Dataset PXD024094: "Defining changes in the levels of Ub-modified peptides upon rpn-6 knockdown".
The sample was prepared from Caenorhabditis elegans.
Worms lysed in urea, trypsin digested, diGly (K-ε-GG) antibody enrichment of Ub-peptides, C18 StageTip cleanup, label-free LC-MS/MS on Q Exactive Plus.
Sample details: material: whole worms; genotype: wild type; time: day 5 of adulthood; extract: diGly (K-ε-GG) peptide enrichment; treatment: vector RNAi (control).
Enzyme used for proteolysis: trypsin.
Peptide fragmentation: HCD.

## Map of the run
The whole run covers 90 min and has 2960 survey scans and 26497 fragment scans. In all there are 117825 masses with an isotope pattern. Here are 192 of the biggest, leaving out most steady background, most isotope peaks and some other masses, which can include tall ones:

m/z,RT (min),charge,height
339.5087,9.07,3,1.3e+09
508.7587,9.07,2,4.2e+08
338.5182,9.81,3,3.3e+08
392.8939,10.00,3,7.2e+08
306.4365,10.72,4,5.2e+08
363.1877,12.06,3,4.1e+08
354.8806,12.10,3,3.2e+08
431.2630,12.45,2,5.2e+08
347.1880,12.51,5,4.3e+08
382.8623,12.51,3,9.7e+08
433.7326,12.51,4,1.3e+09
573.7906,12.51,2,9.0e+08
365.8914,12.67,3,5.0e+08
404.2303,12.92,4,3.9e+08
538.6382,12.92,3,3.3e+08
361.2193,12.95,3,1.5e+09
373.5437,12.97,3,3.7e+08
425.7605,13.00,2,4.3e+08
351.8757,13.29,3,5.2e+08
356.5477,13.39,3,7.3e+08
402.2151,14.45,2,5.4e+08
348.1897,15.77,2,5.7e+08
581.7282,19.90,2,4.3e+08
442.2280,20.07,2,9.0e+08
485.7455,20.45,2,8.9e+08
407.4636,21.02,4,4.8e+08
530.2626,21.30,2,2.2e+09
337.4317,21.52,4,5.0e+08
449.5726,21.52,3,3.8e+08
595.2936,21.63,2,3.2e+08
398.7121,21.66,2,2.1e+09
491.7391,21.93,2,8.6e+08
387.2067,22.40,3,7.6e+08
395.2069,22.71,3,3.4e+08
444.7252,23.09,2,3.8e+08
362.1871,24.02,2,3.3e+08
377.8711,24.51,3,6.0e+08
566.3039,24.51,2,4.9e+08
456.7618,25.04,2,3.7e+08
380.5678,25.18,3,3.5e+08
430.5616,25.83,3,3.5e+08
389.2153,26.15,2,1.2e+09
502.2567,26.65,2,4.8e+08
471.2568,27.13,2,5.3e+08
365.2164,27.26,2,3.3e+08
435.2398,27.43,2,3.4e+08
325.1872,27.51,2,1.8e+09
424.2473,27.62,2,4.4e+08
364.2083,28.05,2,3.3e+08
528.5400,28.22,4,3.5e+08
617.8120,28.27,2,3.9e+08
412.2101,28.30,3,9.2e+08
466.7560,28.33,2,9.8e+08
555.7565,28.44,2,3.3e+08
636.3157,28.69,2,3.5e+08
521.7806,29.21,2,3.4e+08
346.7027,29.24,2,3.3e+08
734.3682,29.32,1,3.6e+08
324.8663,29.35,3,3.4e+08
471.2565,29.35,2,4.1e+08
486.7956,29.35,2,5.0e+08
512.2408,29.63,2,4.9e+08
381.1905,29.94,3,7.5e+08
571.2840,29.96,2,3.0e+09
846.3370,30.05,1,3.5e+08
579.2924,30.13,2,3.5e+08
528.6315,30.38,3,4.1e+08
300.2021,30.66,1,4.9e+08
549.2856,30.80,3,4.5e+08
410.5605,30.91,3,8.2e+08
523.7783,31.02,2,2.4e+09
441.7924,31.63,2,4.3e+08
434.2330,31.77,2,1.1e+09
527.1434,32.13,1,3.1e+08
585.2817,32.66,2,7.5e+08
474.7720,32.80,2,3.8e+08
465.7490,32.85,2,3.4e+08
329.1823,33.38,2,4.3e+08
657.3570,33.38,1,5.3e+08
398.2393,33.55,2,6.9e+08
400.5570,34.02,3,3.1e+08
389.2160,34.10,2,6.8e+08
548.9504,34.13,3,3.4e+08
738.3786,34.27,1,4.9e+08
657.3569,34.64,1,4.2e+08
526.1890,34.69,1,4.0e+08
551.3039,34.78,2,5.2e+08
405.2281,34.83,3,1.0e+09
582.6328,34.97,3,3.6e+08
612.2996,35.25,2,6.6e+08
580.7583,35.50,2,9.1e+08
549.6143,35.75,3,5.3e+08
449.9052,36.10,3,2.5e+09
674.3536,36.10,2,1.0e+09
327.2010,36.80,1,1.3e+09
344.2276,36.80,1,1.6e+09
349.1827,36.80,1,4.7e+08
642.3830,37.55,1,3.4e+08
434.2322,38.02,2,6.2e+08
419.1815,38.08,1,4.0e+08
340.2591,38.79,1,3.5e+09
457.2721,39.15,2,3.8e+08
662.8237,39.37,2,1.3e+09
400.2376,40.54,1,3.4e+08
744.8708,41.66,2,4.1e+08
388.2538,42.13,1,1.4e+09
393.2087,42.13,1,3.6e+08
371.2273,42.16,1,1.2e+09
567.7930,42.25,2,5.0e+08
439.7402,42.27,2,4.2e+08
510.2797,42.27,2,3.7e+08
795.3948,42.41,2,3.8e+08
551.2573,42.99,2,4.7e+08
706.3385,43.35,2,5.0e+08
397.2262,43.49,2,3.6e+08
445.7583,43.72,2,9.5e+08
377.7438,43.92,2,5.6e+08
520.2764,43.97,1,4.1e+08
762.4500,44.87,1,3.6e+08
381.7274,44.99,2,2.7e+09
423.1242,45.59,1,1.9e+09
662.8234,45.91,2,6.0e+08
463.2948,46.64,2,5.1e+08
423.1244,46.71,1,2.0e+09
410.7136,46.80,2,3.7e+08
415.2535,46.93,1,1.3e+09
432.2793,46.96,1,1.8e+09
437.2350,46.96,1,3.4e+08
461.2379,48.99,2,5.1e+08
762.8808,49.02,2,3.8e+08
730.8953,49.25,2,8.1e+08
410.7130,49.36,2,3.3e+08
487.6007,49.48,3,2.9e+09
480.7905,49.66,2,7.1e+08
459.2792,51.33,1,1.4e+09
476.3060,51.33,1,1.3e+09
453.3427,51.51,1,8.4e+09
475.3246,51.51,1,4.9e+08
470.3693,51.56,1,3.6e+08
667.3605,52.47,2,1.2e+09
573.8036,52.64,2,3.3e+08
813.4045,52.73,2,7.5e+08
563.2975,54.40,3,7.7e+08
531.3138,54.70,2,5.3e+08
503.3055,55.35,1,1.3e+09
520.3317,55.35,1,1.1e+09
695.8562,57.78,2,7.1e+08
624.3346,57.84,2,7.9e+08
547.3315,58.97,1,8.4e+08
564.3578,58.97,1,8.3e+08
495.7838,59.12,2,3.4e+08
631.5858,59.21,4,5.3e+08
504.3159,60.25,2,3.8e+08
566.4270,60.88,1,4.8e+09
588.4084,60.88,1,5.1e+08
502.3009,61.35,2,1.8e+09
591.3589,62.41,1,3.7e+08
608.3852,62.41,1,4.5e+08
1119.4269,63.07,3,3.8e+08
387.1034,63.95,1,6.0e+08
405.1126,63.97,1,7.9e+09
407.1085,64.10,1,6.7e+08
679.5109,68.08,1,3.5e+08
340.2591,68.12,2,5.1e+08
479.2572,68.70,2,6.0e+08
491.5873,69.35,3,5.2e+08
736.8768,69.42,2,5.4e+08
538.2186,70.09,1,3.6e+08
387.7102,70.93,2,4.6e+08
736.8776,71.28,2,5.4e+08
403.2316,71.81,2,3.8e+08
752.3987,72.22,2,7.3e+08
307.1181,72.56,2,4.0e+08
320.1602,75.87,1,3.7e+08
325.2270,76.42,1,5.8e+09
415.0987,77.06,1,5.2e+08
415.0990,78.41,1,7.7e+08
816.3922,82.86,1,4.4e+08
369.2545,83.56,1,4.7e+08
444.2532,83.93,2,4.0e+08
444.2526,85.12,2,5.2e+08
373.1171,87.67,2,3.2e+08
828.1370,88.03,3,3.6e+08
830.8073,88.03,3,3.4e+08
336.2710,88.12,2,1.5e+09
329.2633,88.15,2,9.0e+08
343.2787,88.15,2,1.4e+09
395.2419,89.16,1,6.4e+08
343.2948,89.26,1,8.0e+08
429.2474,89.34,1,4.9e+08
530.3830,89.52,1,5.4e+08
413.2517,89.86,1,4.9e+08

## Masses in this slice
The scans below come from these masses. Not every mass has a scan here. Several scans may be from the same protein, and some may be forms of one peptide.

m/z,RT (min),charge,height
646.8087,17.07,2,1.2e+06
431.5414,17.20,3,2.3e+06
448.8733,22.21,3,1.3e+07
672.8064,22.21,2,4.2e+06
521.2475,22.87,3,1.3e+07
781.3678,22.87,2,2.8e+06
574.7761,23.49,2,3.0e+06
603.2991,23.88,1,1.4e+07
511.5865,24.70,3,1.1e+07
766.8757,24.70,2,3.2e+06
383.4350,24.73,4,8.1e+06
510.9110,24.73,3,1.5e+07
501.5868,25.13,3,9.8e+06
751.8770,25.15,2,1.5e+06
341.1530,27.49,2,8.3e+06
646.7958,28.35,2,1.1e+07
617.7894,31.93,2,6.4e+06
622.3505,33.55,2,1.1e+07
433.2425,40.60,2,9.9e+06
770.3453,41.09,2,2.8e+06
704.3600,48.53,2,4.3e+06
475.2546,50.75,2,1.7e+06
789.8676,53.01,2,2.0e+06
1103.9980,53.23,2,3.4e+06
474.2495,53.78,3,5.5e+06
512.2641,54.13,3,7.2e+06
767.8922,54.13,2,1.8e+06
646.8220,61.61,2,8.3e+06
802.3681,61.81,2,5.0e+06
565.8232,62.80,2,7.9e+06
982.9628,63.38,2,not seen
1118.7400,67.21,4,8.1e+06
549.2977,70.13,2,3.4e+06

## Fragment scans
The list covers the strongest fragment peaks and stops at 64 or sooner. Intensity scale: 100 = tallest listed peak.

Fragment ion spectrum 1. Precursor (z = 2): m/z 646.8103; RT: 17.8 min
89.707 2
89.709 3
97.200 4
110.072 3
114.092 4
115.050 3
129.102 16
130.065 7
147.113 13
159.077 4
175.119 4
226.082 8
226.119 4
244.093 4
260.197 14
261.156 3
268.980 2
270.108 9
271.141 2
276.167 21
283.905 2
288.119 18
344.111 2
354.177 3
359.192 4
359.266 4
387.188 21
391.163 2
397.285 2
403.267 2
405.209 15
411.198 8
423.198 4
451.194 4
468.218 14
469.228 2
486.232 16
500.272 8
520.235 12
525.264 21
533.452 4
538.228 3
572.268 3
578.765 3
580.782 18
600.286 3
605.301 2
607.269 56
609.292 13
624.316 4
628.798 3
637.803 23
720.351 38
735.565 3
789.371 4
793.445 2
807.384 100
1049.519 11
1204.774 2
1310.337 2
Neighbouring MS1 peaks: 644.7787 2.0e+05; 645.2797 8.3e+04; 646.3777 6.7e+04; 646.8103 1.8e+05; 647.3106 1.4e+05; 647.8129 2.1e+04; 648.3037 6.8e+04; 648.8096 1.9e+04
Identified fragments: y1 +R = 175.119 | y2 +T = 276.167 | y3 +E = 405.209 | y4 +D = 520.235 | y5 +S = 607.269 | y6 +L = 720.351 | y7 +S = 807.384 | y8 +K[GG] = 1049.519 | y8^2+ = 525.264 | b2 +EN = 244.093 | b3 +K[GG] = 486.232 | b6^2+ +SLS = 387.188 | y7-H2O = 789.371 | b2-H2O = 226.082 | b3-H2O = 468.218 | precursor-H2O^2+ = 637.803
Peptide: ENK[GG]SLSDETR
Certainty: confident

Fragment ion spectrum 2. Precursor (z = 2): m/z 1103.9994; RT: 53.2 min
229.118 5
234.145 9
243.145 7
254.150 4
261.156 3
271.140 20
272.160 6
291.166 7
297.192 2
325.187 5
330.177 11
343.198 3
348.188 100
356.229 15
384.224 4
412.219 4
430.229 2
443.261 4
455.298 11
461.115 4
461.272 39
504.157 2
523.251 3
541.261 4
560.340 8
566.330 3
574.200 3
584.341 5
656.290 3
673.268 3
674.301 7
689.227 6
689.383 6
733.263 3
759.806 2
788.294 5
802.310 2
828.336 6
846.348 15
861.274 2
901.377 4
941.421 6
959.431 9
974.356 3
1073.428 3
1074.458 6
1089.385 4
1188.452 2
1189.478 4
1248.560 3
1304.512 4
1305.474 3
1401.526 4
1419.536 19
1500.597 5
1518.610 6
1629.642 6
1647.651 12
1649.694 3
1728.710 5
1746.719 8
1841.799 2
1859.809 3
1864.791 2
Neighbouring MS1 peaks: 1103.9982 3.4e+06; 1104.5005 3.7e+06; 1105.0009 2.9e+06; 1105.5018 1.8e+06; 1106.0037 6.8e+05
Identified fragments: y2 +K[GG]S = 348.188 | y3 +I = 461.272 | y4 +V = 560.340 | y5 +E = 689.383 | y10 = 1248.560 | y16 = 1864.791 | b3 +IGT = 272.160 | b4 +A = 343.198 | b5 +S = 430.229 | b7 +ED = 674.301 | b9 +GD = 846.348 | b10 +I = 959.431 | b11 +D = 1074.458 | b12 +D = 1189.478 | b13 +D = 1304.512 | b14 +D = 1419.536 | b15 +V = 1518.610 | b16 +E = 1647.651 | b17 +V = 1746.719 | b18 +I = 1859.809 | y2-H2O = 330.177 | y3-H2O = 443.261 | b3-H2O = 254.150 | b4-H2O = 325.187 | b5-H2O = 412.219 | b6-H2O = 541.261 | b7-H2O = 656.290 | b9-H2O = 828.336 | b10-H2O = 941.421 | b14-H2O = 1401.526 | b15-H2O = 1500.597 | b16-H2O = 1629.642 | b17-H2O = 1728.710 | b18-H2O = 1841.799 | internal-DI = 229.118 | internal-IK[GG] = 356.229 | internal-VIK[GG] = 455.298 | internal-DDDD = 461.115 | internal-EVIK[GG] = 584.341
Peptide: IGTASEDGDIDDDDVEVIK[GG]S
Certainty: confident

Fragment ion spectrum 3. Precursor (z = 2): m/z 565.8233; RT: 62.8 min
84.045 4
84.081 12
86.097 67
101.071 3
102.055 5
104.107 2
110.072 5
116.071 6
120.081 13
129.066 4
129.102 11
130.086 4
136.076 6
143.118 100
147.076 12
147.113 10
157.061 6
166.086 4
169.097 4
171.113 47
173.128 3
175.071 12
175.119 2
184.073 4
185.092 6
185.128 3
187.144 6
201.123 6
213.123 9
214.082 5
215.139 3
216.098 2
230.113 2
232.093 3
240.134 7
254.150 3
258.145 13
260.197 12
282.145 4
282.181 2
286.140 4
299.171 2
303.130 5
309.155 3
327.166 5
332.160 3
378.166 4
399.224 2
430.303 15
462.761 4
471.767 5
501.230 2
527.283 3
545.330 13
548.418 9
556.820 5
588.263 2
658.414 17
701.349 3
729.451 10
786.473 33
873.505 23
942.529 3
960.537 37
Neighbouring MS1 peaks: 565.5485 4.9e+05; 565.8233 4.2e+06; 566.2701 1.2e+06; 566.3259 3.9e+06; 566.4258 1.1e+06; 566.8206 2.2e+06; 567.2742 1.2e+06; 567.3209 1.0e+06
Identified fragments: y1 +K = 147.113 | y2 +L = 260.197 | y4 +GI = 430.303 | y5 +D = 545.330 | y6 +I = 658.414 | y7 +A = 729.451 | y8 +G = 786.473 | y9 +S = 873.505 | y10 +S = 960.537 | b2 +GL = 171.113 | b3 +S = 258.145 | b8 = 701.349 | y1-H2O = 129.102 | y1-NH3 = 130.086 | y10-H2O = 942.529 | y10-H2O^2+ = 471.767 | b3-H2O = 240.134 | b4-H2O = 327.166 | a2 = 143.118 | precursor-H2O^2+ = 556.820 | internal-GA-CO = 101.071 | internal-GA = 129.066 | internal-SS-CO = 147.076 | internal-SS-H2O = 157.061 | internal-LS-CO = 173.128 | internal-SS = 175.071 | internal-AI = 185.128 | internal-LS = 201.123 | internal-SSG-H2O = 214.082 | internal-SGA = 216.098 | internal-SSG = 232.093 | internal-IDG = 286.140 | internal-SSGA = 303.130 | internal-IDGI = 399.224 | imm. K-NH3 = 84.081 | imm. L/I = 86.097
Peptide: GLSSGAIDGILK
Certainty: confident

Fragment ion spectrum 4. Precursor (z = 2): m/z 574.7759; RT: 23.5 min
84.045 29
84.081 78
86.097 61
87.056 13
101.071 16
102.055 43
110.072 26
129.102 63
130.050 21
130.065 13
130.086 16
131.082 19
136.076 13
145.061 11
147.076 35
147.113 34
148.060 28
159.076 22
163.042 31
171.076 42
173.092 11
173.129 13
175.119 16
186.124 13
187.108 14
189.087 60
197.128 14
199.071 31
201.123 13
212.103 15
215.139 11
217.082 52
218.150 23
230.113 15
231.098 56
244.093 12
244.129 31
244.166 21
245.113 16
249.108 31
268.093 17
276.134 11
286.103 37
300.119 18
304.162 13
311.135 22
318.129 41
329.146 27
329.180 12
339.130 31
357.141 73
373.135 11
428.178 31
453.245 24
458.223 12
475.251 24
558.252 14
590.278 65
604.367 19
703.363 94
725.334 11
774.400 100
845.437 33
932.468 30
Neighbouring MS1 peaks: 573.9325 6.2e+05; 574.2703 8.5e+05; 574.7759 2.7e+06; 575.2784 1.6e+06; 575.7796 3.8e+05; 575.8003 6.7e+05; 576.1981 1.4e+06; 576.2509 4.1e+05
Identified fragments: y1 +K = 147.113 | y2 +A = 218.150 | y4 +QE = 475.251 | y5 +D = 590.278 | y6 +L = 703.363 | y7 +A = 774.400 | y8 +A = 845.437 | y9 +S = 932.468 | b2 +ES = 217.082 | y1-H2O = 129.102 | y1-NH3 = 130.086 | y2-NH3 = 201.123 | y3-H2O = 329.180 | y4-NH3 = 458.223 | b2-H2O = 199.071 | b3-H2O = 286.103 | b4-H2O = 357.141 | b5-H2O = 428.178 | a1 = 102.055 | a2 = 189.087 | internal-SA-CO = 131.082 | internal-SA = 159.076 | internal-SAA-H2O = 212.103 | internal-SAA = 230.113 | internal-DQ = 244.093 | internal-QEA-H2O = 311.135 | internal-QEA = 329.146 | internal-DQE = 373.135 | imm. E-H2O = 84.045 | imm. K-NH3 = 84.081 | imm. L/I = 86.097 | imm. Q = 101.071
Peptide: ESSAALDQEAK
Certainty: confident

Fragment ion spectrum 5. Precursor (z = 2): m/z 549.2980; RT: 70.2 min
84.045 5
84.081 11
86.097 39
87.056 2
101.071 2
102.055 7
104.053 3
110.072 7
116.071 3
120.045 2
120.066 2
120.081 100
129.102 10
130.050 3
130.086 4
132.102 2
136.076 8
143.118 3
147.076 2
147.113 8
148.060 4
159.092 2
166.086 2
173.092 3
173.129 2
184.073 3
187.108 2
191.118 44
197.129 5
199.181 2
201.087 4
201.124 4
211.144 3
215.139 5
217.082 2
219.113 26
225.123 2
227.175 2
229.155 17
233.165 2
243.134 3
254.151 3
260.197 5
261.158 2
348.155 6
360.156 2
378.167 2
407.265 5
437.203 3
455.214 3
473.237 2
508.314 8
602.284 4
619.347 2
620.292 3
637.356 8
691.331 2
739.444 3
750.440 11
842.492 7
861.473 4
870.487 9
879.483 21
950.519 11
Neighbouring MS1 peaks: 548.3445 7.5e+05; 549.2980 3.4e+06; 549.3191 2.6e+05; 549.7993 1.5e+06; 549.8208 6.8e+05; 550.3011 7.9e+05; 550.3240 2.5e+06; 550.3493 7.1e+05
Identified fragments: y1 +K = 147.113 | y2 +I = 260.197 | y3 +F = 407.265 | y4 +T = 508.314 | y5 +E = 637.356 | y6 +L = 750.440 | y7 +E = 879.483 | y8 +A = 950.519 | b2 +FA = 219.113 | b3 +E = 348.155 | b6 +LET = 691.331 | y1-H2O = 129.102 | y1-NH3 = 130.086 | y5-H2O = 619.347 | y7-H2O = 861.473 | a2 = 191.118 | internal-AE-CO = 173.092 | internal-AE = 201.087 | internal-EL-CO = 215.139 | internal-EL-H2O = 225.123 | internal-FI-CO = 233.165 | internal-EL = 243.134 | internal-FI = 261.158 | internal-ETF-H2O = 360.156 | internal-ETF = 378.167 | imm. E-H2O = 84.045 | imm. K-NH3 = 84.081 | imm. L/I = 86.097 | imm. E = 102.055 | imm. F = 120.081
Peptide: FAELETFIK
Certainty: confident

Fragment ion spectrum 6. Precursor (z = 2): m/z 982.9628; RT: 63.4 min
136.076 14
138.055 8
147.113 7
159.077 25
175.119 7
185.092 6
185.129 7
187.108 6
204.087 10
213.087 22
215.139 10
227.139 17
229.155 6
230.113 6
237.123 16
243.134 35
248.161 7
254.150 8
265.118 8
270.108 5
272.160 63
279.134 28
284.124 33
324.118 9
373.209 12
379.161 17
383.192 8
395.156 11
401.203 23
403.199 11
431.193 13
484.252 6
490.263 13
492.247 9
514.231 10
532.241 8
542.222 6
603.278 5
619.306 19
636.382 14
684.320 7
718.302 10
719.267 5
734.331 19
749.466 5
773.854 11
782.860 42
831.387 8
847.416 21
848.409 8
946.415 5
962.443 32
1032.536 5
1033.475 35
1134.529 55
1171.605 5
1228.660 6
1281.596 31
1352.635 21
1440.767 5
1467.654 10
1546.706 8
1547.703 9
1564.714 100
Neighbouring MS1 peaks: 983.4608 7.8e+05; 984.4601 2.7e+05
Identified fragments: y1 +K = 147.113 | y2 +T = 248.161 | y4 +NQ = 490.263 | y5 +E = 619.306 | y6 +D = 734.331 | y7 +L = 847.416 | y8 +D = 962.443 | y9 +A = 1033.475 | y10 +T = 1134.529 | y11 +F = 1281.596 | y12 +A = 1352.635 | y13 +D = 1467.654 | y14 +P = 1564.714 | y14^2+ = 782.860 | b2 +SA = 159.077 | b3 +L = 272.160 | b4 +E = 401.203 | b7 +PDA = 684.320 | b8 +F = 831.387 | y14-H2O = 1546.706 | y14-H2O^2+ = 773.854 | b3-H2O = 254.150 | b4-H2O = 383.192 | a4 = 373.209 | internal-PD-CO = 185.092 | internal-AL = 185.129 | internal-PD = 213.087 | internal-LE-CO = 215.139 | internal-QT = 230.113 | internal-LE = 243.134 | internal-PDA = 284.124 | internal-PDAF = 431.193 | internal-PDAFT = 532.241 | internal-PDAFTA = 603.278 | y14-H2O 13C = 1547.703
Peptide: SALEPDAFTADLDENQTK
Certainty: confident

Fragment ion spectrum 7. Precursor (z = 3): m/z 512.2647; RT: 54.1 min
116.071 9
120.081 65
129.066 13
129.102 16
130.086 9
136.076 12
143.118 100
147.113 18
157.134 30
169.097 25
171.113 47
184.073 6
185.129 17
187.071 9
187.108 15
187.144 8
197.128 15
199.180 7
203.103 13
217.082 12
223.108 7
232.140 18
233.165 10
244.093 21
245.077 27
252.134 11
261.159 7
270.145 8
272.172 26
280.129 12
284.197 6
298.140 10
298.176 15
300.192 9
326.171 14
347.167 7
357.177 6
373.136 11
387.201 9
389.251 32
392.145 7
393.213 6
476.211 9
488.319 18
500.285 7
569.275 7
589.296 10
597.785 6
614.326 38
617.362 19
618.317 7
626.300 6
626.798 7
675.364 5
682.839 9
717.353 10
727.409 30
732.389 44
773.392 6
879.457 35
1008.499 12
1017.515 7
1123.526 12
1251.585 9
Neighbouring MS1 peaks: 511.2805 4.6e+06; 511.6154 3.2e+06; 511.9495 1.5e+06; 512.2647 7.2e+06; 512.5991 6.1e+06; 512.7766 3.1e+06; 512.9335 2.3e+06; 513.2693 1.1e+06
Identified fragments: y1 +K = 147.113 | y2 +K[GG] = 389.251 | y3 +V = 488.319 | y4 +E = 617.362 | y5 +D = 732.389 | y6 +F = 879.457 | y7 +E = 1008.499 | y8 +D = 1123.526 | y9^2+ +A = 597.785 | y10 +G = 1251.585 | y10^2+ = 626.300 | y11^2+ +I = 682.839 | b2 +GL = 171.113 | b3 +I = 284.197 | y1-H2O = 129.102 | y1-NH3 = 130.086 | a2 = 143.118 | internal-GA = 129.066 | internal-AD = 187.071 | internal-DE-CO = 217.082 | internal-GAD = 244.093 | internal-DE = 245.077 | internal-IGAD = 357.177 | internal-GADE = 373.136 | internal-DEF = 392.145 | imm. F = 120.081 | y10^2+ 13C = 626.798
Peptide: GLIGADEFDEVK[GG]K
Certainty: confident

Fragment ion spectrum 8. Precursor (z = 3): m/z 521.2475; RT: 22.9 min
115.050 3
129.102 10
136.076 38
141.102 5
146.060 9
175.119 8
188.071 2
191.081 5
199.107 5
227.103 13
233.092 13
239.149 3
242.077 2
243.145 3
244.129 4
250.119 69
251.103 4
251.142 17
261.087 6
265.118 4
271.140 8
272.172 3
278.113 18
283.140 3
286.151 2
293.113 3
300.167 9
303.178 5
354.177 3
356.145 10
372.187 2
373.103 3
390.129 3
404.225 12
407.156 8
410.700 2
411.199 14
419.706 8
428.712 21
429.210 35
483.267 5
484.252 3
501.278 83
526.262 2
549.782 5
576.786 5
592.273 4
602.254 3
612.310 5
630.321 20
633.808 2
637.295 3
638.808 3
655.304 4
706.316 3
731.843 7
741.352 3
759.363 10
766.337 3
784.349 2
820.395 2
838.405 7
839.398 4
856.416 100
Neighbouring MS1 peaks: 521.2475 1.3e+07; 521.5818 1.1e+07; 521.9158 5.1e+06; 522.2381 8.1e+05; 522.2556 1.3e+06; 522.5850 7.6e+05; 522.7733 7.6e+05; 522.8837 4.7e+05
Identified fragments: y1 +R = 175.119 | y2 +Q = 303.178 | y3 +T = 404.225 | y4 +P = 501.278 | y4^2+ = 251.142 | y5 +E = 630.321 | y6 +E = 759.363 | y7 +P = 856.416 | y7^2+ = 428.712 | y8^2+ +K[GG] = 549.782 | b2 +NY = 278.113 | b3 +E = 407.156 | b5 +GK[GG] = 706.316 | y2-NH3 = 286.151 | y4-H2O = 483.267 | y4-NH3 = 484.252 | y5-H2O = 612.310 | y6-H2O = 741.352 | y7-H2O = 838.405 | y7-H2O^2+ = 419.706 | y10-H2O^2+ = 633.808 | b2-NH3 = 261.087 | b3-NH3 = 390.129 | a2 = 250.119 | internal-PT = 199.107 | internal-PE = 227.103 | internal-YE-CO = 265.118 | internal-GK[GG]-CO = 272.172 | internal-YE = 293.113 | internal-GK[GG] = 300.167 | internal-PEE = 356.145 | internal-EGK[GG]-H2O = 411.199 | internal-EGK[GG] = 429.210 | internal-EGK[GG]P = 526.262 | internal-YEGK[GG] = 592.273 | imm. Y = 136.076
Peptide: NYEGK[GG]PEEPTQR
Certainty: confident

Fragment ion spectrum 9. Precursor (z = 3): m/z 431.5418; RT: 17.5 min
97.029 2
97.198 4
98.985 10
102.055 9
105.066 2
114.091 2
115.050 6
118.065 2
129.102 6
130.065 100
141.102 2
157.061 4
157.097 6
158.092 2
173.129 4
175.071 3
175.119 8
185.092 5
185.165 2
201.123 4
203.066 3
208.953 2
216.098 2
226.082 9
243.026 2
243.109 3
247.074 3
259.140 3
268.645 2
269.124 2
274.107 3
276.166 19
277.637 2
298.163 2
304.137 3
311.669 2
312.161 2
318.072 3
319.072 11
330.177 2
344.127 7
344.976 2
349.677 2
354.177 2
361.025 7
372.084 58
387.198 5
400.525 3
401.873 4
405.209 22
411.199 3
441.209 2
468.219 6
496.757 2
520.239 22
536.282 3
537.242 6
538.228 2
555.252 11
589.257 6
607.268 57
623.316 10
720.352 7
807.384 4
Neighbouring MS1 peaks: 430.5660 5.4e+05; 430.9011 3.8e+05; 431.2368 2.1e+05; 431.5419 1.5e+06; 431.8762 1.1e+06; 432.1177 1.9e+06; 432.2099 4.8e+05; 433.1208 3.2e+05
The same neutral mass as scan 1, in a different charge state and at about the same time. Shared peaks include scan 1's y1, y2, y3, y4, y5, y6 and y7.
Identified fragments: y1 +R = 175.119 | y2 +T = 276.166 | y3 +E = 405.209 | y4 +D = 520.239 | y5 +S = 607.268 | y5^2+ = 304.137 | y6 +L = 720.352 | y7 +S = 807.384 | y1-NH3 = 158.092 | y2-NH3 = 259.140 | y3-H2O = 387.198 | y5-H2O = 589.257 | b2-H2O = 226.082 | b3-H2O = 468.219 | b4-H2O = 555.252 | a1 = 102.055 | a2 = 216.098
Peptide: ENK[GG]SLSDETR
Certainty: confident

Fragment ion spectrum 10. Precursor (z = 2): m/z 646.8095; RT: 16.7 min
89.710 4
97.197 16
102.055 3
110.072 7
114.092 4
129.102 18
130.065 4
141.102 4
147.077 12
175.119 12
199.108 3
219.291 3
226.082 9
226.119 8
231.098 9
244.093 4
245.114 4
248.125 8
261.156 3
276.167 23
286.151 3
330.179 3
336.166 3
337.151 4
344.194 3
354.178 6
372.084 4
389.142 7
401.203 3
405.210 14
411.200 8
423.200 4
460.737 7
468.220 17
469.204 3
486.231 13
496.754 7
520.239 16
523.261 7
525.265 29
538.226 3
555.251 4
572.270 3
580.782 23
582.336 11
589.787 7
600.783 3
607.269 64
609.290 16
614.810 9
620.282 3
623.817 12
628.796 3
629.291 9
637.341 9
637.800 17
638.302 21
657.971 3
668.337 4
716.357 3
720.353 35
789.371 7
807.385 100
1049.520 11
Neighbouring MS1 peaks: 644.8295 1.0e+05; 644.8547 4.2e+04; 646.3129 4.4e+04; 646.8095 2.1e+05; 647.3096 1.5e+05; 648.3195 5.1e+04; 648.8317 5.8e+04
Same neutral mass as scan 9, in a different charge state. Recurring here: scan 9's y1, y2, y3, y4, y5, y6 and y7.
Identified fragments: y1 +R = 175.119 | y2 +T = 276.167 | y3 +E = 405.210 | y4 +D = 520.239 | y5 +S = 607.269 | y6 +L = 720.353 | y7 +S = 807.385 | y8 +K[GG] = 1049.520 | y8^2+ = 525.265 | b2 +EN = 244.093 | b3 +K[GG] = 486.231 | y7-H2O = 789.371 | b2-H2O = 226.082 | b3-H2O = 468.220 | b3-NH3 = 469.204 | b4-H2O = 555.251 | b5-H2O = 668.337 | a1 = 102.055 | precursor-H2O^2+ = 637.800 | internal-ET = 231.098 | internal-K[GG]S = 330.179 | precursor-H2O^2+ 13C = 638.302
Peptide: ENK[GG]SLSDETR
Certainty: confident

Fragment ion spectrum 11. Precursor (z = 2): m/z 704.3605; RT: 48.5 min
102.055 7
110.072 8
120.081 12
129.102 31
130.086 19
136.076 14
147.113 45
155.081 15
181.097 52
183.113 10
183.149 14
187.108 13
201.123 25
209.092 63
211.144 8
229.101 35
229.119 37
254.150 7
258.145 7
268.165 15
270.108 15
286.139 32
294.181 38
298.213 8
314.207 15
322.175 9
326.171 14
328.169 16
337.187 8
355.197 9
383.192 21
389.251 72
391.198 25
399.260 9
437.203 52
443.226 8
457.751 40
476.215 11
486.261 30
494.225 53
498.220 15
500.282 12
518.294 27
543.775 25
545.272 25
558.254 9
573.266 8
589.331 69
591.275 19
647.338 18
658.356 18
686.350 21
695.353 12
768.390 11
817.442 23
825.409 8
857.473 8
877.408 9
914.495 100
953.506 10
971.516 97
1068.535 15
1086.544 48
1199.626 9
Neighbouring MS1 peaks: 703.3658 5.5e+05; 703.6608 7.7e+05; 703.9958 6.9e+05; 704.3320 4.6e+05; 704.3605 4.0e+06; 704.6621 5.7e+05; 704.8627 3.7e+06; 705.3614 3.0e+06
Identified fragments: y1 +K = 147.113 | y2 +K[GG] = 389.251 | y3 +E = 518.294 | y4 +A = 589.331 | y6 +LD = 817.442 | y7 +P = 914.495 | y7^2+ = 457.751 | y8 +G = 971.516 | y8^2+ = 486.261 | y9 +D = 1086.544 | y9^2+ = 543.775 | y10 +I = 1199.626 | b2 +[Gln->pyro-Glu]-QP = 209.092 | b3 +I = 322.175 | b4 +D = 437.203 | b5 +G = 494.225 | b6 +P = 591.275 | y1-H2O = 129.102 | y1-NH3 = 130.086 | y3-H2O = 500.282 | y8-H2O = 953.506 | y9-H2O = 1068.535 | b5-H2O = 476.215 | b6-H2O = 573.266 | b7-H2O = 686.350 | a2 = 181.097 | a3 = 294.181 | precursor-H2O^2+ = 695.353 | internal-GP = 155.081 | internal-PI-CO = 183.149 | internal-ID-CO = 201.123 | internal-PI = 211.144 | internal-ID = 229.119 | internal-GPL = 268.165 | internal-DGP = 270.108 | internal-IDG = 286.139 | internal-PID = 326.171 | internal-PIDG = 383.192 | internal-AEK[GG] = 443.226 | internal-DAEK[GG] = 558.254 | internal-PLDAEK[GG] = 768.390 | imm. E = 102.055
Peptide: [Gln->pyro-Glu]-QPIDGPLDAEK[GG]K
Certainty: confident

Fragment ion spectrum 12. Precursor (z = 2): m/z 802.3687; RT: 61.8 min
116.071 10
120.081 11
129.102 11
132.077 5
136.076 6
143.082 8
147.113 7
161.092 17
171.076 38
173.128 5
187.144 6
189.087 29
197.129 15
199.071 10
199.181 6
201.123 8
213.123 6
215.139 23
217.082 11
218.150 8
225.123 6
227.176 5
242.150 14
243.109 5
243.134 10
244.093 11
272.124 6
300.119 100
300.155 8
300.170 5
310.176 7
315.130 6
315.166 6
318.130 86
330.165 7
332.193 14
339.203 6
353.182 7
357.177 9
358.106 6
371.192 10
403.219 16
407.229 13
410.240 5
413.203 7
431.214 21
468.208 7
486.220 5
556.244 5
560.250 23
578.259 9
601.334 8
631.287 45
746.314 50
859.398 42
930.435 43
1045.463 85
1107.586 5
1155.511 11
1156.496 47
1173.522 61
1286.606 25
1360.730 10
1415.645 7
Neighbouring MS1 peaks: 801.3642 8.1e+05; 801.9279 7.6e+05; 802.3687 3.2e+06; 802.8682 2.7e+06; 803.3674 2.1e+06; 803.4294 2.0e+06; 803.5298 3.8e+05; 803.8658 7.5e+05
Identified fragments: y1 +K = 147.113 | y2 +A = 218.150 | y3 +N = 332.193 | y4 +C[Nethylmaleimide] = 560.250 | y5 +A = 631.287 | y6 +D = 746.314 | y7 +L = 859.398 | y8 +A = 930.435 | y9 +D = 1045.463 | y10 +Q = 1173.522 | y11 +I = 1286.606 | y12 +E = 1415.645 | b2 +TS = 189.087 | b3 +E = 318.130 | b4 +I = 431.214 | y1-H2O = 129.102 | y2-NH3 = 201.123 | y3-NH3 = 315.166 | y10-H2O = 1155.511 | y10-NH3 = 1156.496 | y10-H2O^2+ = 578.259 | b2-H2O = 171.076 | b3-H2O = 300.119 | b4-H2O = 413.203 | a2 = 161.092 | a4 = 403.219 | internal-SE-H2O = 199.071 | internal-EI-CO = 215.139 | internal-SE = 217.082 | internal-EI-H2O = 225.123 | internal-IQ = 242.150 | internal-EI = 243.134 | internal-QD = 244.093 | internal-DAL = 300.155 | internal-QDA = 315.130 | internal-SEI = 330.165 | internal-EIQ-H2O = 353.182 | internal-IQD = 357.177 | internal-EIQ = 371.192 | internal-EIQD = 486.220
Peptide: TSEIQDALDAC[Nethylmaleimide]NAK
Certainty: confident

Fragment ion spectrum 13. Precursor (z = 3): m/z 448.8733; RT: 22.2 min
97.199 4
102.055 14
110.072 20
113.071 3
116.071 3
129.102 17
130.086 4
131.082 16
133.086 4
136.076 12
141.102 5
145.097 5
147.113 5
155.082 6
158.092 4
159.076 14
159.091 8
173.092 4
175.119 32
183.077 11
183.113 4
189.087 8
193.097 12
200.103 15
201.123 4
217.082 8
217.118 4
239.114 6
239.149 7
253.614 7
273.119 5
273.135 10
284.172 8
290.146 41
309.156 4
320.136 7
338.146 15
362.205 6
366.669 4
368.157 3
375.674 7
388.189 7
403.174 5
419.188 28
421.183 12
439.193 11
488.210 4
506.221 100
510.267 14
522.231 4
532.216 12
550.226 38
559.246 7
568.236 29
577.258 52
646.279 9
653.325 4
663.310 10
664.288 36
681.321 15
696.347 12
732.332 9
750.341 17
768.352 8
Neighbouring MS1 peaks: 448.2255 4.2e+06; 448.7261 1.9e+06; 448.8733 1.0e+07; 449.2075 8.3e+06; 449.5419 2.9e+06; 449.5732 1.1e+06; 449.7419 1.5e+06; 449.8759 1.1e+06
Identified fragments: y1 +R = 175.119 | y2 +D = 290.146 | y3 +E = 419.188 | y4 +S = 506.221 | y4^2+ = 253.614 | y5 +A = 577.258 | y6 +S = 664.288 | b3 +EAH = 338.146 | b4 +T = 439.193 | b5 +E = 568.236 | b6 +L = 681.321 | b7 +S = 768.352 | y1-NH3 = 158.092 | y2-NH3 = 273.119 | y4-H2O = 488.210 | y5-H2O = 559.246 | y6-H2O = 646.279 | b2-H2O = 183.077 | b3-H2O = 320.136 | b4-H2O = 421.183 | b5-H2O = 550.226 | b6-H2O = 663.310 | b7-H2O = 750.341 | b7-H2O^2+ = 375.674 | a1 = 102.055 | a2 = 173.092 | a6 = 653.325 | internal-SA-CO = 131.082 | internal-SA = 159.076 | internal-LS-H2O = 183.113 | internal-SE-CO = 189.087 | internal-LS = 201.123 | internal-SE = 217.082 | internal-HT = 239.114 | internal-HTE = 368.157 | imm. H = 110.072
Peptide: EAHTELSASEDR
Certainty: confident

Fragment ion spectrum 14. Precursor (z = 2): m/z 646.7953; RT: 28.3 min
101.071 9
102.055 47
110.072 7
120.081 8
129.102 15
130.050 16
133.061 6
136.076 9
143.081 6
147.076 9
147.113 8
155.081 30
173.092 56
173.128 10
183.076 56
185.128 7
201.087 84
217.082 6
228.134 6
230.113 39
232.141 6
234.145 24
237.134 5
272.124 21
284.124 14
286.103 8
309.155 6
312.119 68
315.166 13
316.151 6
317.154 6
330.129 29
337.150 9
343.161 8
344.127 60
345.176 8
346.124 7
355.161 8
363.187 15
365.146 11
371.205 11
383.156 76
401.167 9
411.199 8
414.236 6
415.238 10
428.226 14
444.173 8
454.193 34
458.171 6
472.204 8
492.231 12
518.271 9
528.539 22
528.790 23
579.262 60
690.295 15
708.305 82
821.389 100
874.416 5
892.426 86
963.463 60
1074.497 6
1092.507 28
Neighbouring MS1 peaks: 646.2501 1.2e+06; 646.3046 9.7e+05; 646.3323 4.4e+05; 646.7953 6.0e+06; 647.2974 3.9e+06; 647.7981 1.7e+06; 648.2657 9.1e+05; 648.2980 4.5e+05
Identified fragments: y1 +K = 147.113 | y2 +S = 234.145 | y3 +E = 363.187 | y4 +E = 492.231 | y5 +S = 579.262 | y6 +E = 708.305 | y7 +L = 821.389 | y7^2+ = 411.199 | y8 +A = 892.426 | y9 +A = 963.463 | y10 +E = 1092.507 | b2 +EA = 201.087 | b3 +E = 330.129 | b4 +A = 401.167 | b5 +A = 472.204 | y1-H2O = 129.102 | y3-H2O = 345.176 | y6-H2O = 690.295 | y8-H2O = 874.416 | y10-H2O = 1074.497 | b2-H2O = 183.076 | b3-H2O = 312.119 | b4-H2O = 383.156 | b5-H2O = 454.193 | a1 = 102.055 | a2 = 173.092 | internal-AA = 143.081 | internal-AL = 185.128 | internal-ES = 217.082 | internal-AEA = 272.124 | internal-AEAA = 343.161 | internal-ESE = 346.124
Peptide: EAEAALESEESK
Certainty: confident

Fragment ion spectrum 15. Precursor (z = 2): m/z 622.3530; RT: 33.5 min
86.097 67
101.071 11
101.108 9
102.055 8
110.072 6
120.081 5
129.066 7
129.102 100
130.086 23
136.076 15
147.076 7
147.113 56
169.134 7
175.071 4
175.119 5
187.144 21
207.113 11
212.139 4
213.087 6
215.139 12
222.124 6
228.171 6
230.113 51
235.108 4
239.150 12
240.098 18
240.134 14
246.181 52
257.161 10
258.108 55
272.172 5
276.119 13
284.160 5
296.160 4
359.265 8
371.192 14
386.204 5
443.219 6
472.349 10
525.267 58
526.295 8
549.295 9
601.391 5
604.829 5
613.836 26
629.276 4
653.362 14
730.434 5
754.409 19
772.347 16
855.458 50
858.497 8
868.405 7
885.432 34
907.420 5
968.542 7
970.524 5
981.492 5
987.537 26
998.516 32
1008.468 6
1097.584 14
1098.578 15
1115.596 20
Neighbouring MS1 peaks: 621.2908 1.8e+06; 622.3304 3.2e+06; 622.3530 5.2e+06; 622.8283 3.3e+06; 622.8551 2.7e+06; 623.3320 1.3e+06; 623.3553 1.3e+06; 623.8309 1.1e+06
Identified fragments: y1 +K = 147.113 | y2 +V = 246.181 | y3 +I = 359.265 | y4 +L = 472.349 | y5 +E = 601.391 | y6 +E = 730.434 | y7 +Q = 858.497 | y8 +E = 987.537 | y9 +Q = 1115.596 | b2 +KQ = 257.161 | b3 +E = 386.204 | b6 +QEE = 772.347 | b7 +L = 885.432 | b7^2+ = 443.219 | b8 +I = 998.516 | b9 +V = 1097.584 | b9^2+ = 549.295 | y1-H2O = 129.102 | y1-NH3 = 130.086 | y2-H2O = 228.171 | b2-H2O = 239.150 | b2-NH3 = 240.134 | b7-NH3 = 868.405 | b8-NH3 = 981.492 | a1 = 101.108 | a8 = 970.524 | precursor-NH3^2+ = 613.836 | internal-QE-CO = 230.113 | internal-QE-H2O = 240.098 | internal-QE = 258.108 | imm. L/I = 86.097 | imm. Q = 101.071 | imm. E = 102.055 | b9 13C = 1098.578
Peptide: KQEQEELIVK
Certainty: probable

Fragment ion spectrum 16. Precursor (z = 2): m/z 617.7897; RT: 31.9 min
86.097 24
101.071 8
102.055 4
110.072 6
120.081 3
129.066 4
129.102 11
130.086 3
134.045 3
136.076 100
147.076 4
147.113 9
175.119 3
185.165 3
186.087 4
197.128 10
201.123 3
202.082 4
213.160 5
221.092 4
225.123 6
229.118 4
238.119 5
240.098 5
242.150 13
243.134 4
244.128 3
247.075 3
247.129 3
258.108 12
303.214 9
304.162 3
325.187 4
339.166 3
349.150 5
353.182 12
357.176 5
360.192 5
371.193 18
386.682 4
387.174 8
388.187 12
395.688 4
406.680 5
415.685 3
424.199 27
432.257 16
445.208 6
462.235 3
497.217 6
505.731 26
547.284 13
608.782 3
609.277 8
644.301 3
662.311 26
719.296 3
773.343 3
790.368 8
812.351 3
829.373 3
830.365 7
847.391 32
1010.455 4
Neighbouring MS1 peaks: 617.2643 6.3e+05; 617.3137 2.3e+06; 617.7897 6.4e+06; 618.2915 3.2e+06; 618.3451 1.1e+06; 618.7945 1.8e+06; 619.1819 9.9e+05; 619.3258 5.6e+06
Identified fragments: y1 +K = 147.113 | y2 +R = 303.214 | y3 +E = 432.257 | y4 +D = 547.284 | y5 +D = 662.311 | y6 +Q = 790.368 | y6^2+ = 395.688 | y7 +G = 847.391 | y7^2+ = 424.199 | y8 +Y = 1010.455 | y8^2+ = 505.731 | b2 +[Gln->pyro-Glu]-QL = 225.123 | b3 +Y = 388.187 | b4 +G = 445.208 | y1-H2O = 129.102 | y1-NH3 = 130.086 | y5-H2O = 644.301 | y6-NH3 = 773.343 | y6-H2O^2+ = 386.682 | y6-NH3^2+ = 387.174 | y7-H2O = 829.373 | y7-NH3 = 830.365 | y7-NH3^2+ = 415.685 | y8-NH3^2+ = 497.217 | a2 = 197.128 | a3 = 360.192 | precursor-H2O^2+ = 608.782 | precursor-NH3^2+ = 609.277 | internal-GQ = 186.087 | internal-YG = 221.092 | internal-YGQ = 349.150 | internal-LYGQ = 462.235 | imm. L/I = 86.097 | imm. Q = 101.071 | imm. E = 102.055 | imm. Y = 136.076
Peptide: [Gln->pyro-Glu]-QLYGQDDERK
Certainty: confident

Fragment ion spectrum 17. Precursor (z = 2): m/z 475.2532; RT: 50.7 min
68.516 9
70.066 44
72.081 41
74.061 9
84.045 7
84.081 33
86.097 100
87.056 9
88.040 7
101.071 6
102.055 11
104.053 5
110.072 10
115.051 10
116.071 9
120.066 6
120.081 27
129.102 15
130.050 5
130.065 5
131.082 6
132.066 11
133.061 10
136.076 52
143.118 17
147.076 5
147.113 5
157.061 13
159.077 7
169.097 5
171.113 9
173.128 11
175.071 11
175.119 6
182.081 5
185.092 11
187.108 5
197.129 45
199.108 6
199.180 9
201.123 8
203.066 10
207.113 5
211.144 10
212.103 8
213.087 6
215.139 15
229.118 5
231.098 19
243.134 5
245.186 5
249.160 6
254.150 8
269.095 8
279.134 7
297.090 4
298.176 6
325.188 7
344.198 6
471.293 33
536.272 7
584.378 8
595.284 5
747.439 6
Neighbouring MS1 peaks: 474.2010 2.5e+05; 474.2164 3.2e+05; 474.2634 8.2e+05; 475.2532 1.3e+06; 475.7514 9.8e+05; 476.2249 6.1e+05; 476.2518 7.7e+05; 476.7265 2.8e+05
Identified fragments: y1 +K = 147.113 | y4 +PNL = 471.293 | y5 +L = 584.378 | y6 +Y = 747.439 | b2 +SD = 203.066 | y1-H2O = 129.102 | a2 = 175.071 | internal-LPN = 325.188 | imm. P = 70.066 | imm. K-NH3 = 84.081 | imm. L/I = 86.097 | imm. N = 87.056 | imm. D = 88.040 | imm. Y = 136.076
Peptide: SDYLPNLK
Certainty: possible

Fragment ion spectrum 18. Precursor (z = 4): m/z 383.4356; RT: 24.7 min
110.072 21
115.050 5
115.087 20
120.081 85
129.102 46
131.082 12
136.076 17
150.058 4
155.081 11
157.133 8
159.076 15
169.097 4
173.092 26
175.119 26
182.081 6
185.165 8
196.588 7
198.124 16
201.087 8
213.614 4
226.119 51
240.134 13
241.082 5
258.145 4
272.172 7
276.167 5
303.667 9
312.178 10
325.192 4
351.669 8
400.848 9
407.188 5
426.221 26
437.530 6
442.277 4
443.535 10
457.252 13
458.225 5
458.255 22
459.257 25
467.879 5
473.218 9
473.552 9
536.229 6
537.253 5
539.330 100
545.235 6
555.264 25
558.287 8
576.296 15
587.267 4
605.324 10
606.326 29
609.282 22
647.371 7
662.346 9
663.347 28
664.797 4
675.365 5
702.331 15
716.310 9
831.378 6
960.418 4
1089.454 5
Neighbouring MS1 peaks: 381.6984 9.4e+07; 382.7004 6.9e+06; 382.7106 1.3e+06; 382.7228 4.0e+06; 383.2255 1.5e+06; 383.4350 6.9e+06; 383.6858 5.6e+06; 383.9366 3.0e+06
Identified fragments: y1 +R = 175.119 | y2 +H = 312.178 | y3 +N = 426.221 | y3^2+ = 213.614 | y4 +E = 555.264 | y5 +F = 702.331 | y5^2+ = 351.669 | y6 +E = 831.378 | y7 +E = 960.418 | y8 +E = 1089.454 | y8^2+ = 545.235 | y9^2+ +K = 609.282 | y11^3+ +AE = 473.218 | y4-H2O = 537.253 | y6-H2O^2+ = 407.188 | y8-H2O^2+ = 536.229 | y10-H2O^2+ = 664.797 | a2 = 157.133 | internal-AEKE = 458.225 | imm. H = 110.072 | imm. F = 120.081 | y11^3+ 13C = 473.552
Peptide: IAEKEEEFENHR
Certainty: confident

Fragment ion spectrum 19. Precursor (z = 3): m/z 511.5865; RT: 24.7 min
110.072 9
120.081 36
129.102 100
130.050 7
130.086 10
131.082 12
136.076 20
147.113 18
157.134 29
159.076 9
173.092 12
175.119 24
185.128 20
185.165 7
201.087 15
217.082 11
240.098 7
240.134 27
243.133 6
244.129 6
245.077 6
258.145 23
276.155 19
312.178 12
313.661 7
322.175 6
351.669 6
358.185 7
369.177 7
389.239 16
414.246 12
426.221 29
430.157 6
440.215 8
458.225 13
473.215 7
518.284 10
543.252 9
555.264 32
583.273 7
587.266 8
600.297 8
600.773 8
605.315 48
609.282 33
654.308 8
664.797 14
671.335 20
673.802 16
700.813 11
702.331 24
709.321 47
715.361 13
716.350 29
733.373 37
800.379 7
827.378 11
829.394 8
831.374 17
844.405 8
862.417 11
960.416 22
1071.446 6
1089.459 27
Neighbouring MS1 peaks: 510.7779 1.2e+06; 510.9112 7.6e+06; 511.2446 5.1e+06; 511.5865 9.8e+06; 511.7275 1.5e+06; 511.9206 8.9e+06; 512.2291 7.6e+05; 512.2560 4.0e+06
Identified fragments: y1 +R = 175.119 | y2 +H = 312.178 | y3 +N = 426.221 | y4 +E = 555.264 | y5 +F = 702.331 | y5^2+ = 351.669 | y6 +E = 831.374 | y7 +E = 960.416 | y8 +E = 1089.459 | y9^2+ +K = 609.282 | y10^2+ +E = 673.802 | y11^2+ +A = 709.321 | y11^3+ = 473.215 | b2 +IA = 185.128 | b7 = 829.394 | y8-H2O = 1071.446 | y9-NH3^2+ = 600.773 | y10-H2O^2+ = 664.797 | y11-NH3^2+ = 700.813 | a2 = 157.134 | internal-AE-CO = 173.092 | internal-AE = 201.087 | internal-EK-H2O = 240.134 | internal-EK = 258.145 | internal-AEKE = 458.225 | imm. H = 110.072 | imm. F = 120.081
Peptide: IAEKEEEFENHR isolated at M+2
Certainty: probable
Another precursor seems to contribute: LKDENAEQSEIEK, 3+, precursor 511.59. Ions: y1 = 147.113 | y2 = 276.155 | y3 = 389.239 | y4 = 518.284 | b5 = 600.297 | y5 = 605.315 | b6 = 671.335 | y6 = 733.373 | b7 = 800.379 | y7 = 862.417

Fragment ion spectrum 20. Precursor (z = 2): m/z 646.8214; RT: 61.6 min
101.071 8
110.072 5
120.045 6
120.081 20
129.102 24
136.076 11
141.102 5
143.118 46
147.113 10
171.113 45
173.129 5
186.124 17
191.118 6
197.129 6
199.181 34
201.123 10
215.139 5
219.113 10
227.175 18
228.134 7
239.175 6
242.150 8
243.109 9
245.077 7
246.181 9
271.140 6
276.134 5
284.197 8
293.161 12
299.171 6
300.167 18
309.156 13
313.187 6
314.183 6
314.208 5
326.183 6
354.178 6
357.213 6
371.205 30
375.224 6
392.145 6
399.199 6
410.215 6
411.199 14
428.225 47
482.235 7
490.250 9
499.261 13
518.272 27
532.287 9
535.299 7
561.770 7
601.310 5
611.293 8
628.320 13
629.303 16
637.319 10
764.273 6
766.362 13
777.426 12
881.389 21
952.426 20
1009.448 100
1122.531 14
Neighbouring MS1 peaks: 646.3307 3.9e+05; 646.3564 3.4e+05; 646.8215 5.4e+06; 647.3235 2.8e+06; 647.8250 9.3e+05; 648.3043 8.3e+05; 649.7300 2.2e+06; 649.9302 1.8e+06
Relative to scan 7, this peptide measures about 242.14 Da lighter. Shared peaks include scan 7's b2, b3 and y1. Moved by the same mass: scan 7's y3 to 246.181 (y2 here), y4 to 375.224 (y3 here), y5 to 490.250 (y4 here), y6 to 637.319 (y5 here), y7 to 766.362 (y6 here).
Identified fragments: y1 +K = 147.113 | y2 +V = 246.181 | y3 +E = 375.224 | y4 +D = 490.250 | y5 +F = 637.319 | y6 +E = 766.362 | y7 +D = 881.389 | y8 +A = 952.426 | y9 +G = 1009.448 | y10 +I = 1122.531 | y10^2+ = 561.770 | b2 +GL = 171.113 | b3 +I = 284.197 | y1-H2O = 129.102 | y3-H2O = 357.213 | a2 = 143.118 | internal-IGA = 242.150 | internal-DEF = 392.145 | imm. F = 120.081
Peptide: GLIGADEFDEVK
Certainty: confident

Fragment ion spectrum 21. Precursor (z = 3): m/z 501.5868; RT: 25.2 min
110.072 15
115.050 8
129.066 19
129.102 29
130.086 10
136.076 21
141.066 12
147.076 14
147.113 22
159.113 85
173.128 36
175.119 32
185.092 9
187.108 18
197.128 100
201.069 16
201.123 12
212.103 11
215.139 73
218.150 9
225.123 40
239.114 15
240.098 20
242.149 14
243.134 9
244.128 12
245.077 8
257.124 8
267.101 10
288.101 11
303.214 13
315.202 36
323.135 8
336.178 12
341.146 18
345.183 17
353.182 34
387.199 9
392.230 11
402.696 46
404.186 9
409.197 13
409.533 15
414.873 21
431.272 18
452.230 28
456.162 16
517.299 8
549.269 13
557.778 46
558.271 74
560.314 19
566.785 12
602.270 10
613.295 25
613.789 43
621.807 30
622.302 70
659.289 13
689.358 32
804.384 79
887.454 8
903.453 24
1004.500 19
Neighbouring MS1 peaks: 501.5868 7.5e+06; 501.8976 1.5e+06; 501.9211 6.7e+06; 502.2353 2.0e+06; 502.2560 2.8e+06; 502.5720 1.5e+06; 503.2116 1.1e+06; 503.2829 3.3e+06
Identified fragments: y1 +R = 175.119 | y2 +K = 303.214 | y3 +Q = 431.272 | y4 +E = 560.314 | y5 +E = 689.358 | y5^2+ = 345.183 | y6 +D = 804.384 | y6^2+ = 402.696 | y7 +V = 903.453 | y7^2+ = 452.230 | y8 +T = 1004.500 | y9^2+ +Q = 566.785 | b2 +EL = 243.134 | y5-H2O^2+ = 336.178 | y9-H2O^2+ = 557.778 | y9-NH3^2+ = 558.271 | y10-H2O^2+ = 621.807 | y10-NH3^2+ = 622.302 | b2-H2O = 225.123 | b3-H2O = 353.182 | a2 = 215.139 | internal-TV-CO = 173.128 | internal-TV = 201.123 | internal-LQ = 242.149 | internal-DE = 245.077 | internal-QQ = 257.124
Peptide: ELQQTVDEEQKR
Certainty: confident

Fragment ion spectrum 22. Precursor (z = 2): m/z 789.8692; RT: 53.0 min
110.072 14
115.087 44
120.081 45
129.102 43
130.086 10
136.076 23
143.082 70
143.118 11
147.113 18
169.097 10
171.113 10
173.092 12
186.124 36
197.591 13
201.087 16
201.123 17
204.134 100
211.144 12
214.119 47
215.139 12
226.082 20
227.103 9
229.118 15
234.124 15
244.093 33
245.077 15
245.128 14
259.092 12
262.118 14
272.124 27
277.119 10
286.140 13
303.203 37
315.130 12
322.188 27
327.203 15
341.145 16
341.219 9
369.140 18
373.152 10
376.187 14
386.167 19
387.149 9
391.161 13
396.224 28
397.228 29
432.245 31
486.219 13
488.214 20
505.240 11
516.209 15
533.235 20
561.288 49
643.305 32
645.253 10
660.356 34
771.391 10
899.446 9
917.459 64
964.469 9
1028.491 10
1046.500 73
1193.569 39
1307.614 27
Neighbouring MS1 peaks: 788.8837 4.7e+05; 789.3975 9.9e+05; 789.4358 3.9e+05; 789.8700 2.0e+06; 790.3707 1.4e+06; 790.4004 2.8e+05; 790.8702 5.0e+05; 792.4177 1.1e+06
Identified fragments: y1 +K = 147.113 | y2 +G = 204.134 | y3 +V = 303.203 | y4 +E = 432.245 | y5 +E = 561.288 | y6 +V = 660.356 | y8 +EQ = 917.459 | y9 +E = 1046.500 | y10 +F = 1193.569 | y11 +N = 1307.614 | b2 +AA = 143.082 | b3 +E = 272.124 | b4 +N = 386.167 | b5 +F = 533.235 | y1-H2O = 129.102 | y1-NH3 = 130.086 | y2-H2O = 186.124 | y7-NH3 = 771.391 | y8-H2O = 899.446 | y9-H2O = 1028.491 | b4-NH3 = 369.140 | b5-NH3 = 516.209 | b6-NH3 = 645.253 | a2 = 115.087 | a5 = 505.240 | internal-AE-CO = 173.092 | internal-AE = 201.087 | internal-VE-CO = 201.123 | internal-EN-H2O = 226.082 | internal-VE = 229.118 | internal-NF-CO = 234.124 | internal-EN = 244.093 | internal-EE = 259.092 | internal-NF = 262.118 | internal-FE = 277.119 | internal-EVG = 286.140 | internal-AEN = 315.130 | internal-ENF-H2O = 373.152 | internal-EEQ = 387.149 | internal-ENF = 391.161 | internal-EEQV = 486.219 | imm. F = 120.081
Peptide: AAENFEEQVEEVGK
Certainty: confident

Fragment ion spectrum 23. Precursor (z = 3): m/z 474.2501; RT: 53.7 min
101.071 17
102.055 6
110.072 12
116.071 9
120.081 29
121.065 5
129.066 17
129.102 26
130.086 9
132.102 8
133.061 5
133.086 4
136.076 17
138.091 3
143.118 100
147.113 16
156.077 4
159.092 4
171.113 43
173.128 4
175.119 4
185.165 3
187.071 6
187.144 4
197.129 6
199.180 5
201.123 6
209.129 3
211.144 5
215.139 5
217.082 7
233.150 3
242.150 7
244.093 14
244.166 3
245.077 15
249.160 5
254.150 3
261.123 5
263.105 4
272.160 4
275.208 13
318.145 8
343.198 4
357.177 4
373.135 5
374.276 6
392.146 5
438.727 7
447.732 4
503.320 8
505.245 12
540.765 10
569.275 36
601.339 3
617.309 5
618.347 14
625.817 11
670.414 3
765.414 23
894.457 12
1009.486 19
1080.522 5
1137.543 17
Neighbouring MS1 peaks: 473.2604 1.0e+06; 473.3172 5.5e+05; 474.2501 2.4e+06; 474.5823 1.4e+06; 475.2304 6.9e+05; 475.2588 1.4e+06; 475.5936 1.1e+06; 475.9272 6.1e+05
Relative to scan 7, the neutral mass is about 114.04 Da lighter. Shared peaks include that scan's b2 and y1. Shifted by that mass: that scan's y2 to 275.208, y3 to 374.276, y4 to 503.320, y5 to 618.347, y6 to 765.414.
Identified fragments: y1 +K = 147.113 | y2 +K = 275.208 | y3 +V = 374.276 | y4 +E = 503.320 | y5 +D = 618.347 | y6 +F = 765.414 | y7 +E = 894.457 | y7^2+ = 447.732 | y8 +D = 1009.486 | y8^2+ = 505.245 | y9 +A = 1080.522 | y9^2+ = 540.765 | y10 +G = 1137.543 | y10^2+ = 569.275 | y11^2+ +I = 625.817 | b2 +GL = 171.113 | y1-H2O = 129.102 | y1-NH3 = 130.086 | y7-H2O^2+ = 438.727 | y11-NH3^2+ = 617.309 | a2 = 143.118 | internal-GA-CO = 101.071 | internal-GA = 129.066 | internal-AD = 187.071 | internal-DE-CO = 217.082 | internal-IGA = 242.150 | internal-GAD = 244.093 | internal-DE = 245.077 | internal-FD = 263.105 | internal-IGAD = 357.177 | internal-GADE = 373.135 | internal-DEF = 392.146 | imm. E = 102.055 | imm. F = 120.081
Peptide: GLIGADEFDEVKK
Certainty: confident

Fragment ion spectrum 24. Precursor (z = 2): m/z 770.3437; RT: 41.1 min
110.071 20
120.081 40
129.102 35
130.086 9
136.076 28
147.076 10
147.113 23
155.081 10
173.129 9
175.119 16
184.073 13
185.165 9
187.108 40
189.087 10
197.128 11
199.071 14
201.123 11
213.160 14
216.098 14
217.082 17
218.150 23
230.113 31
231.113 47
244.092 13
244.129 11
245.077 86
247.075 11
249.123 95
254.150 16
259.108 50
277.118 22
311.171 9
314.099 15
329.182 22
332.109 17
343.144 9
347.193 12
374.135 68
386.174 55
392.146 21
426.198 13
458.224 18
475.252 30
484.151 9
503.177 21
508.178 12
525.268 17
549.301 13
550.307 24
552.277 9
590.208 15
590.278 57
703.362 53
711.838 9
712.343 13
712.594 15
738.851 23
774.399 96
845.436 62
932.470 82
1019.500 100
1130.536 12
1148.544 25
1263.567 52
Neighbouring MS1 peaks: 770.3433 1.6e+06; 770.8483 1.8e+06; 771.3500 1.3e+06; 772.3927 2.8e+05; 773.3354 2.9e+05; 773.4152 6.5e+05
Against scan 4, the neutral mass is about 391.14 Da heavier. The peaks in common include that scan's y1, y2, y4, y5, y6, y7, y8 and y9.
Identified fragments: y1 +K = 147.113 | y2 +A = 218.150 | y3 +E = 347.193 | y4 +Q = 475.252 | y5 +D = 590.278 | y6 +L = 703.362 | y7 +A = 774.399 | y8 +A = 845.436 | y9 +S = 932.470 | y10 +S = 1019.500 | y11 +E = 1148.544 | y12 +D = 1263.567 | b2 +EF = 277.118 | b3 +D = 392.146 | y1-H2O = 129.102 | y1-NH3 = 130.086 | y2-NH3 = 201.123 | y3-H2O = 329.182 | y4-NH3 = 458.224 | y11-H2O = 1130.536 | b2-H2O = 259.108 | b3-H2O = 374.135 | b4-H2O = 503.177 | b5-H2O = 590.208 | a2 = 249.123 | internal-ES-CO = 189.087 | internal-ES-H2O = 199.071 | internal-DQ-CO = 216.098 | internal-ES = 217.082 | internal-SAA = 230.113 | internal-DQ = 244.092 | internal-DE = 245.077 | internal-DES-H2O = 314.099 | internal-DES = 332.109 | imm. F = 120.081
Peptide: EFDESSAALDQEAK
Certainty: confident

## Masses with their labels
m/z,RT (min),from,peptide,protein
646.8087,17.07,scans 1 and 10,ENK[GG]SLSDETR,myo-2
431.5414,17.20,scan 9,ENK[GG]SLSDETR,myo-2
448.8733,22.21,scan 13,EAHTELSASEDR,myo-2
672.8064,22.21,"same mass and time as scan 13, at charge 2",EAHTELSASEDR,myo-2
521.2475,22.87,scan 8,NYEGK[GG]PEEPTQR,mct-2
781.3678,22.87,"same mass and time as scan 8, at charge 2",NYEGK[GG]PEEPTQR,mct-2
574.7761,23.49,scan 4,ESSAALDQEAK,myo-2
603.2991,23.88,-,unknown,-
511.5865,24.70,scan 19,IAEKEEEFENHR isolated at M+2,myo-2
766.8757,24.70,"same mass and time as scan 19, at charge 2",IAEKEEEFENHR isolated at M+2,myo-2
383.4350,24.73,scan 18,IAEKEEEFENHR,myo-2
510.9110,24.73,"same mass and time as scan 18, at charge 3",IAEKEEEFENHR,myo-2
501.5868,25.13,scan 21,ELQQTVDEEQKR,myo-2
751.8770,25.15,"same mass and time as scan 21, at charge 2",ELQQTVDEEQKR,myo-2
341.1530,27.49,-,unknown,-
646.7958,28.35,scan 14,EAEAALESEESK,myo-2
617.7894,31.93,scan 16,[Gln->pyro-Glu]-QLYGQDDERK,pqn-59
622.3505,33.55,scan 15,KQEQEELIVK,myo-2
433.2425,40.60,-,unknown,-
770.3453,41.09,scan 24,EFDESSAALDQEAK,myo-2
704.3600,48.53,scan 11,[Gln->pyro-Glu]-QPIDGPLDAEK[GG]K,mct-2
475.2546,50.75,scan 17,SDYLPNLK (uncertain),"myo-2, if the peptide is right"
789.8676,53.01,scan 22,AAENFEEQVEEVGK,mct-2
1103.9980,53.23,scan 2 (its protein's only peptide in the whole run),IGTASEDGDIDDDDVEVIK[GG]S,hrg-4 (rests on one peptide)
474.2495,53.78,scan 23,GLIGADEFDEVKK,myo-2
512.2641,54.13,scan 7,GLIGADEFDEVK[GG]K,myo-2
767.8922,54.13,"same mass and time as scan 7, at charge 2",GLIGADEFDEVK[GG]K,myo-2
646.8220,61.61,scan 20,GLIGADEFDEVK,myo-2
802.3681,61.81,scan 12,TSEIQDALDAC[Nethylmaleimide]NAK,myo-2
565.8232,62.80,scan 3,GLSSGAIDGILK,30S ribosomal protein S15 (A0A0K3AVS5)
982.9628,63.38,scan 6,SALEPDAFTADLDENQTK,pqn-59
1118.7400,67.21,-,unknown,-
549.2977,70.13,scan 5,FAELETFIK,30S ribosomal protein S15 (A0A0K3AVS5)

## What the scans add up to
- Scans 1, 4, 7, 9, 10, 12, 13, 14, 15, 18, 19, 20, 21, 23 and 24: 11 peptides of Myosin-2 (myo-2, P12845). These scans cover residues 1243-1256, 1395-1407, 1413-1426, 1517-1526, 1562-1573, 1592-1603, 1668-1679, 1698-1707 and 1759-1770 of its 1947 residues. Scan 17 may belong here too.
- Scans 3 and 5: 2 peptides of 30S ribosomal protein S15 (CELE_M02H5.8, A0A0K3AVS5). These scans cover residues 17-28 and 54-62 of its 90 residues.
- Scans 6 and 16: 2 peptides of Prion-like (glutamine/asparagine-rich) domain bearing protein pqn-59 (pqn-59, O61708). These scans cover residues 175-192 and 663-672 of its 712 residues.
- Scans 8, 11 and 22: 3 peptides of Major facilitator superfamily (MFS) profile domain-containing protein (mct-2, Q9UAT3). These scans cover residues 4-15, 23-36 and 242-253 of its 544 residues.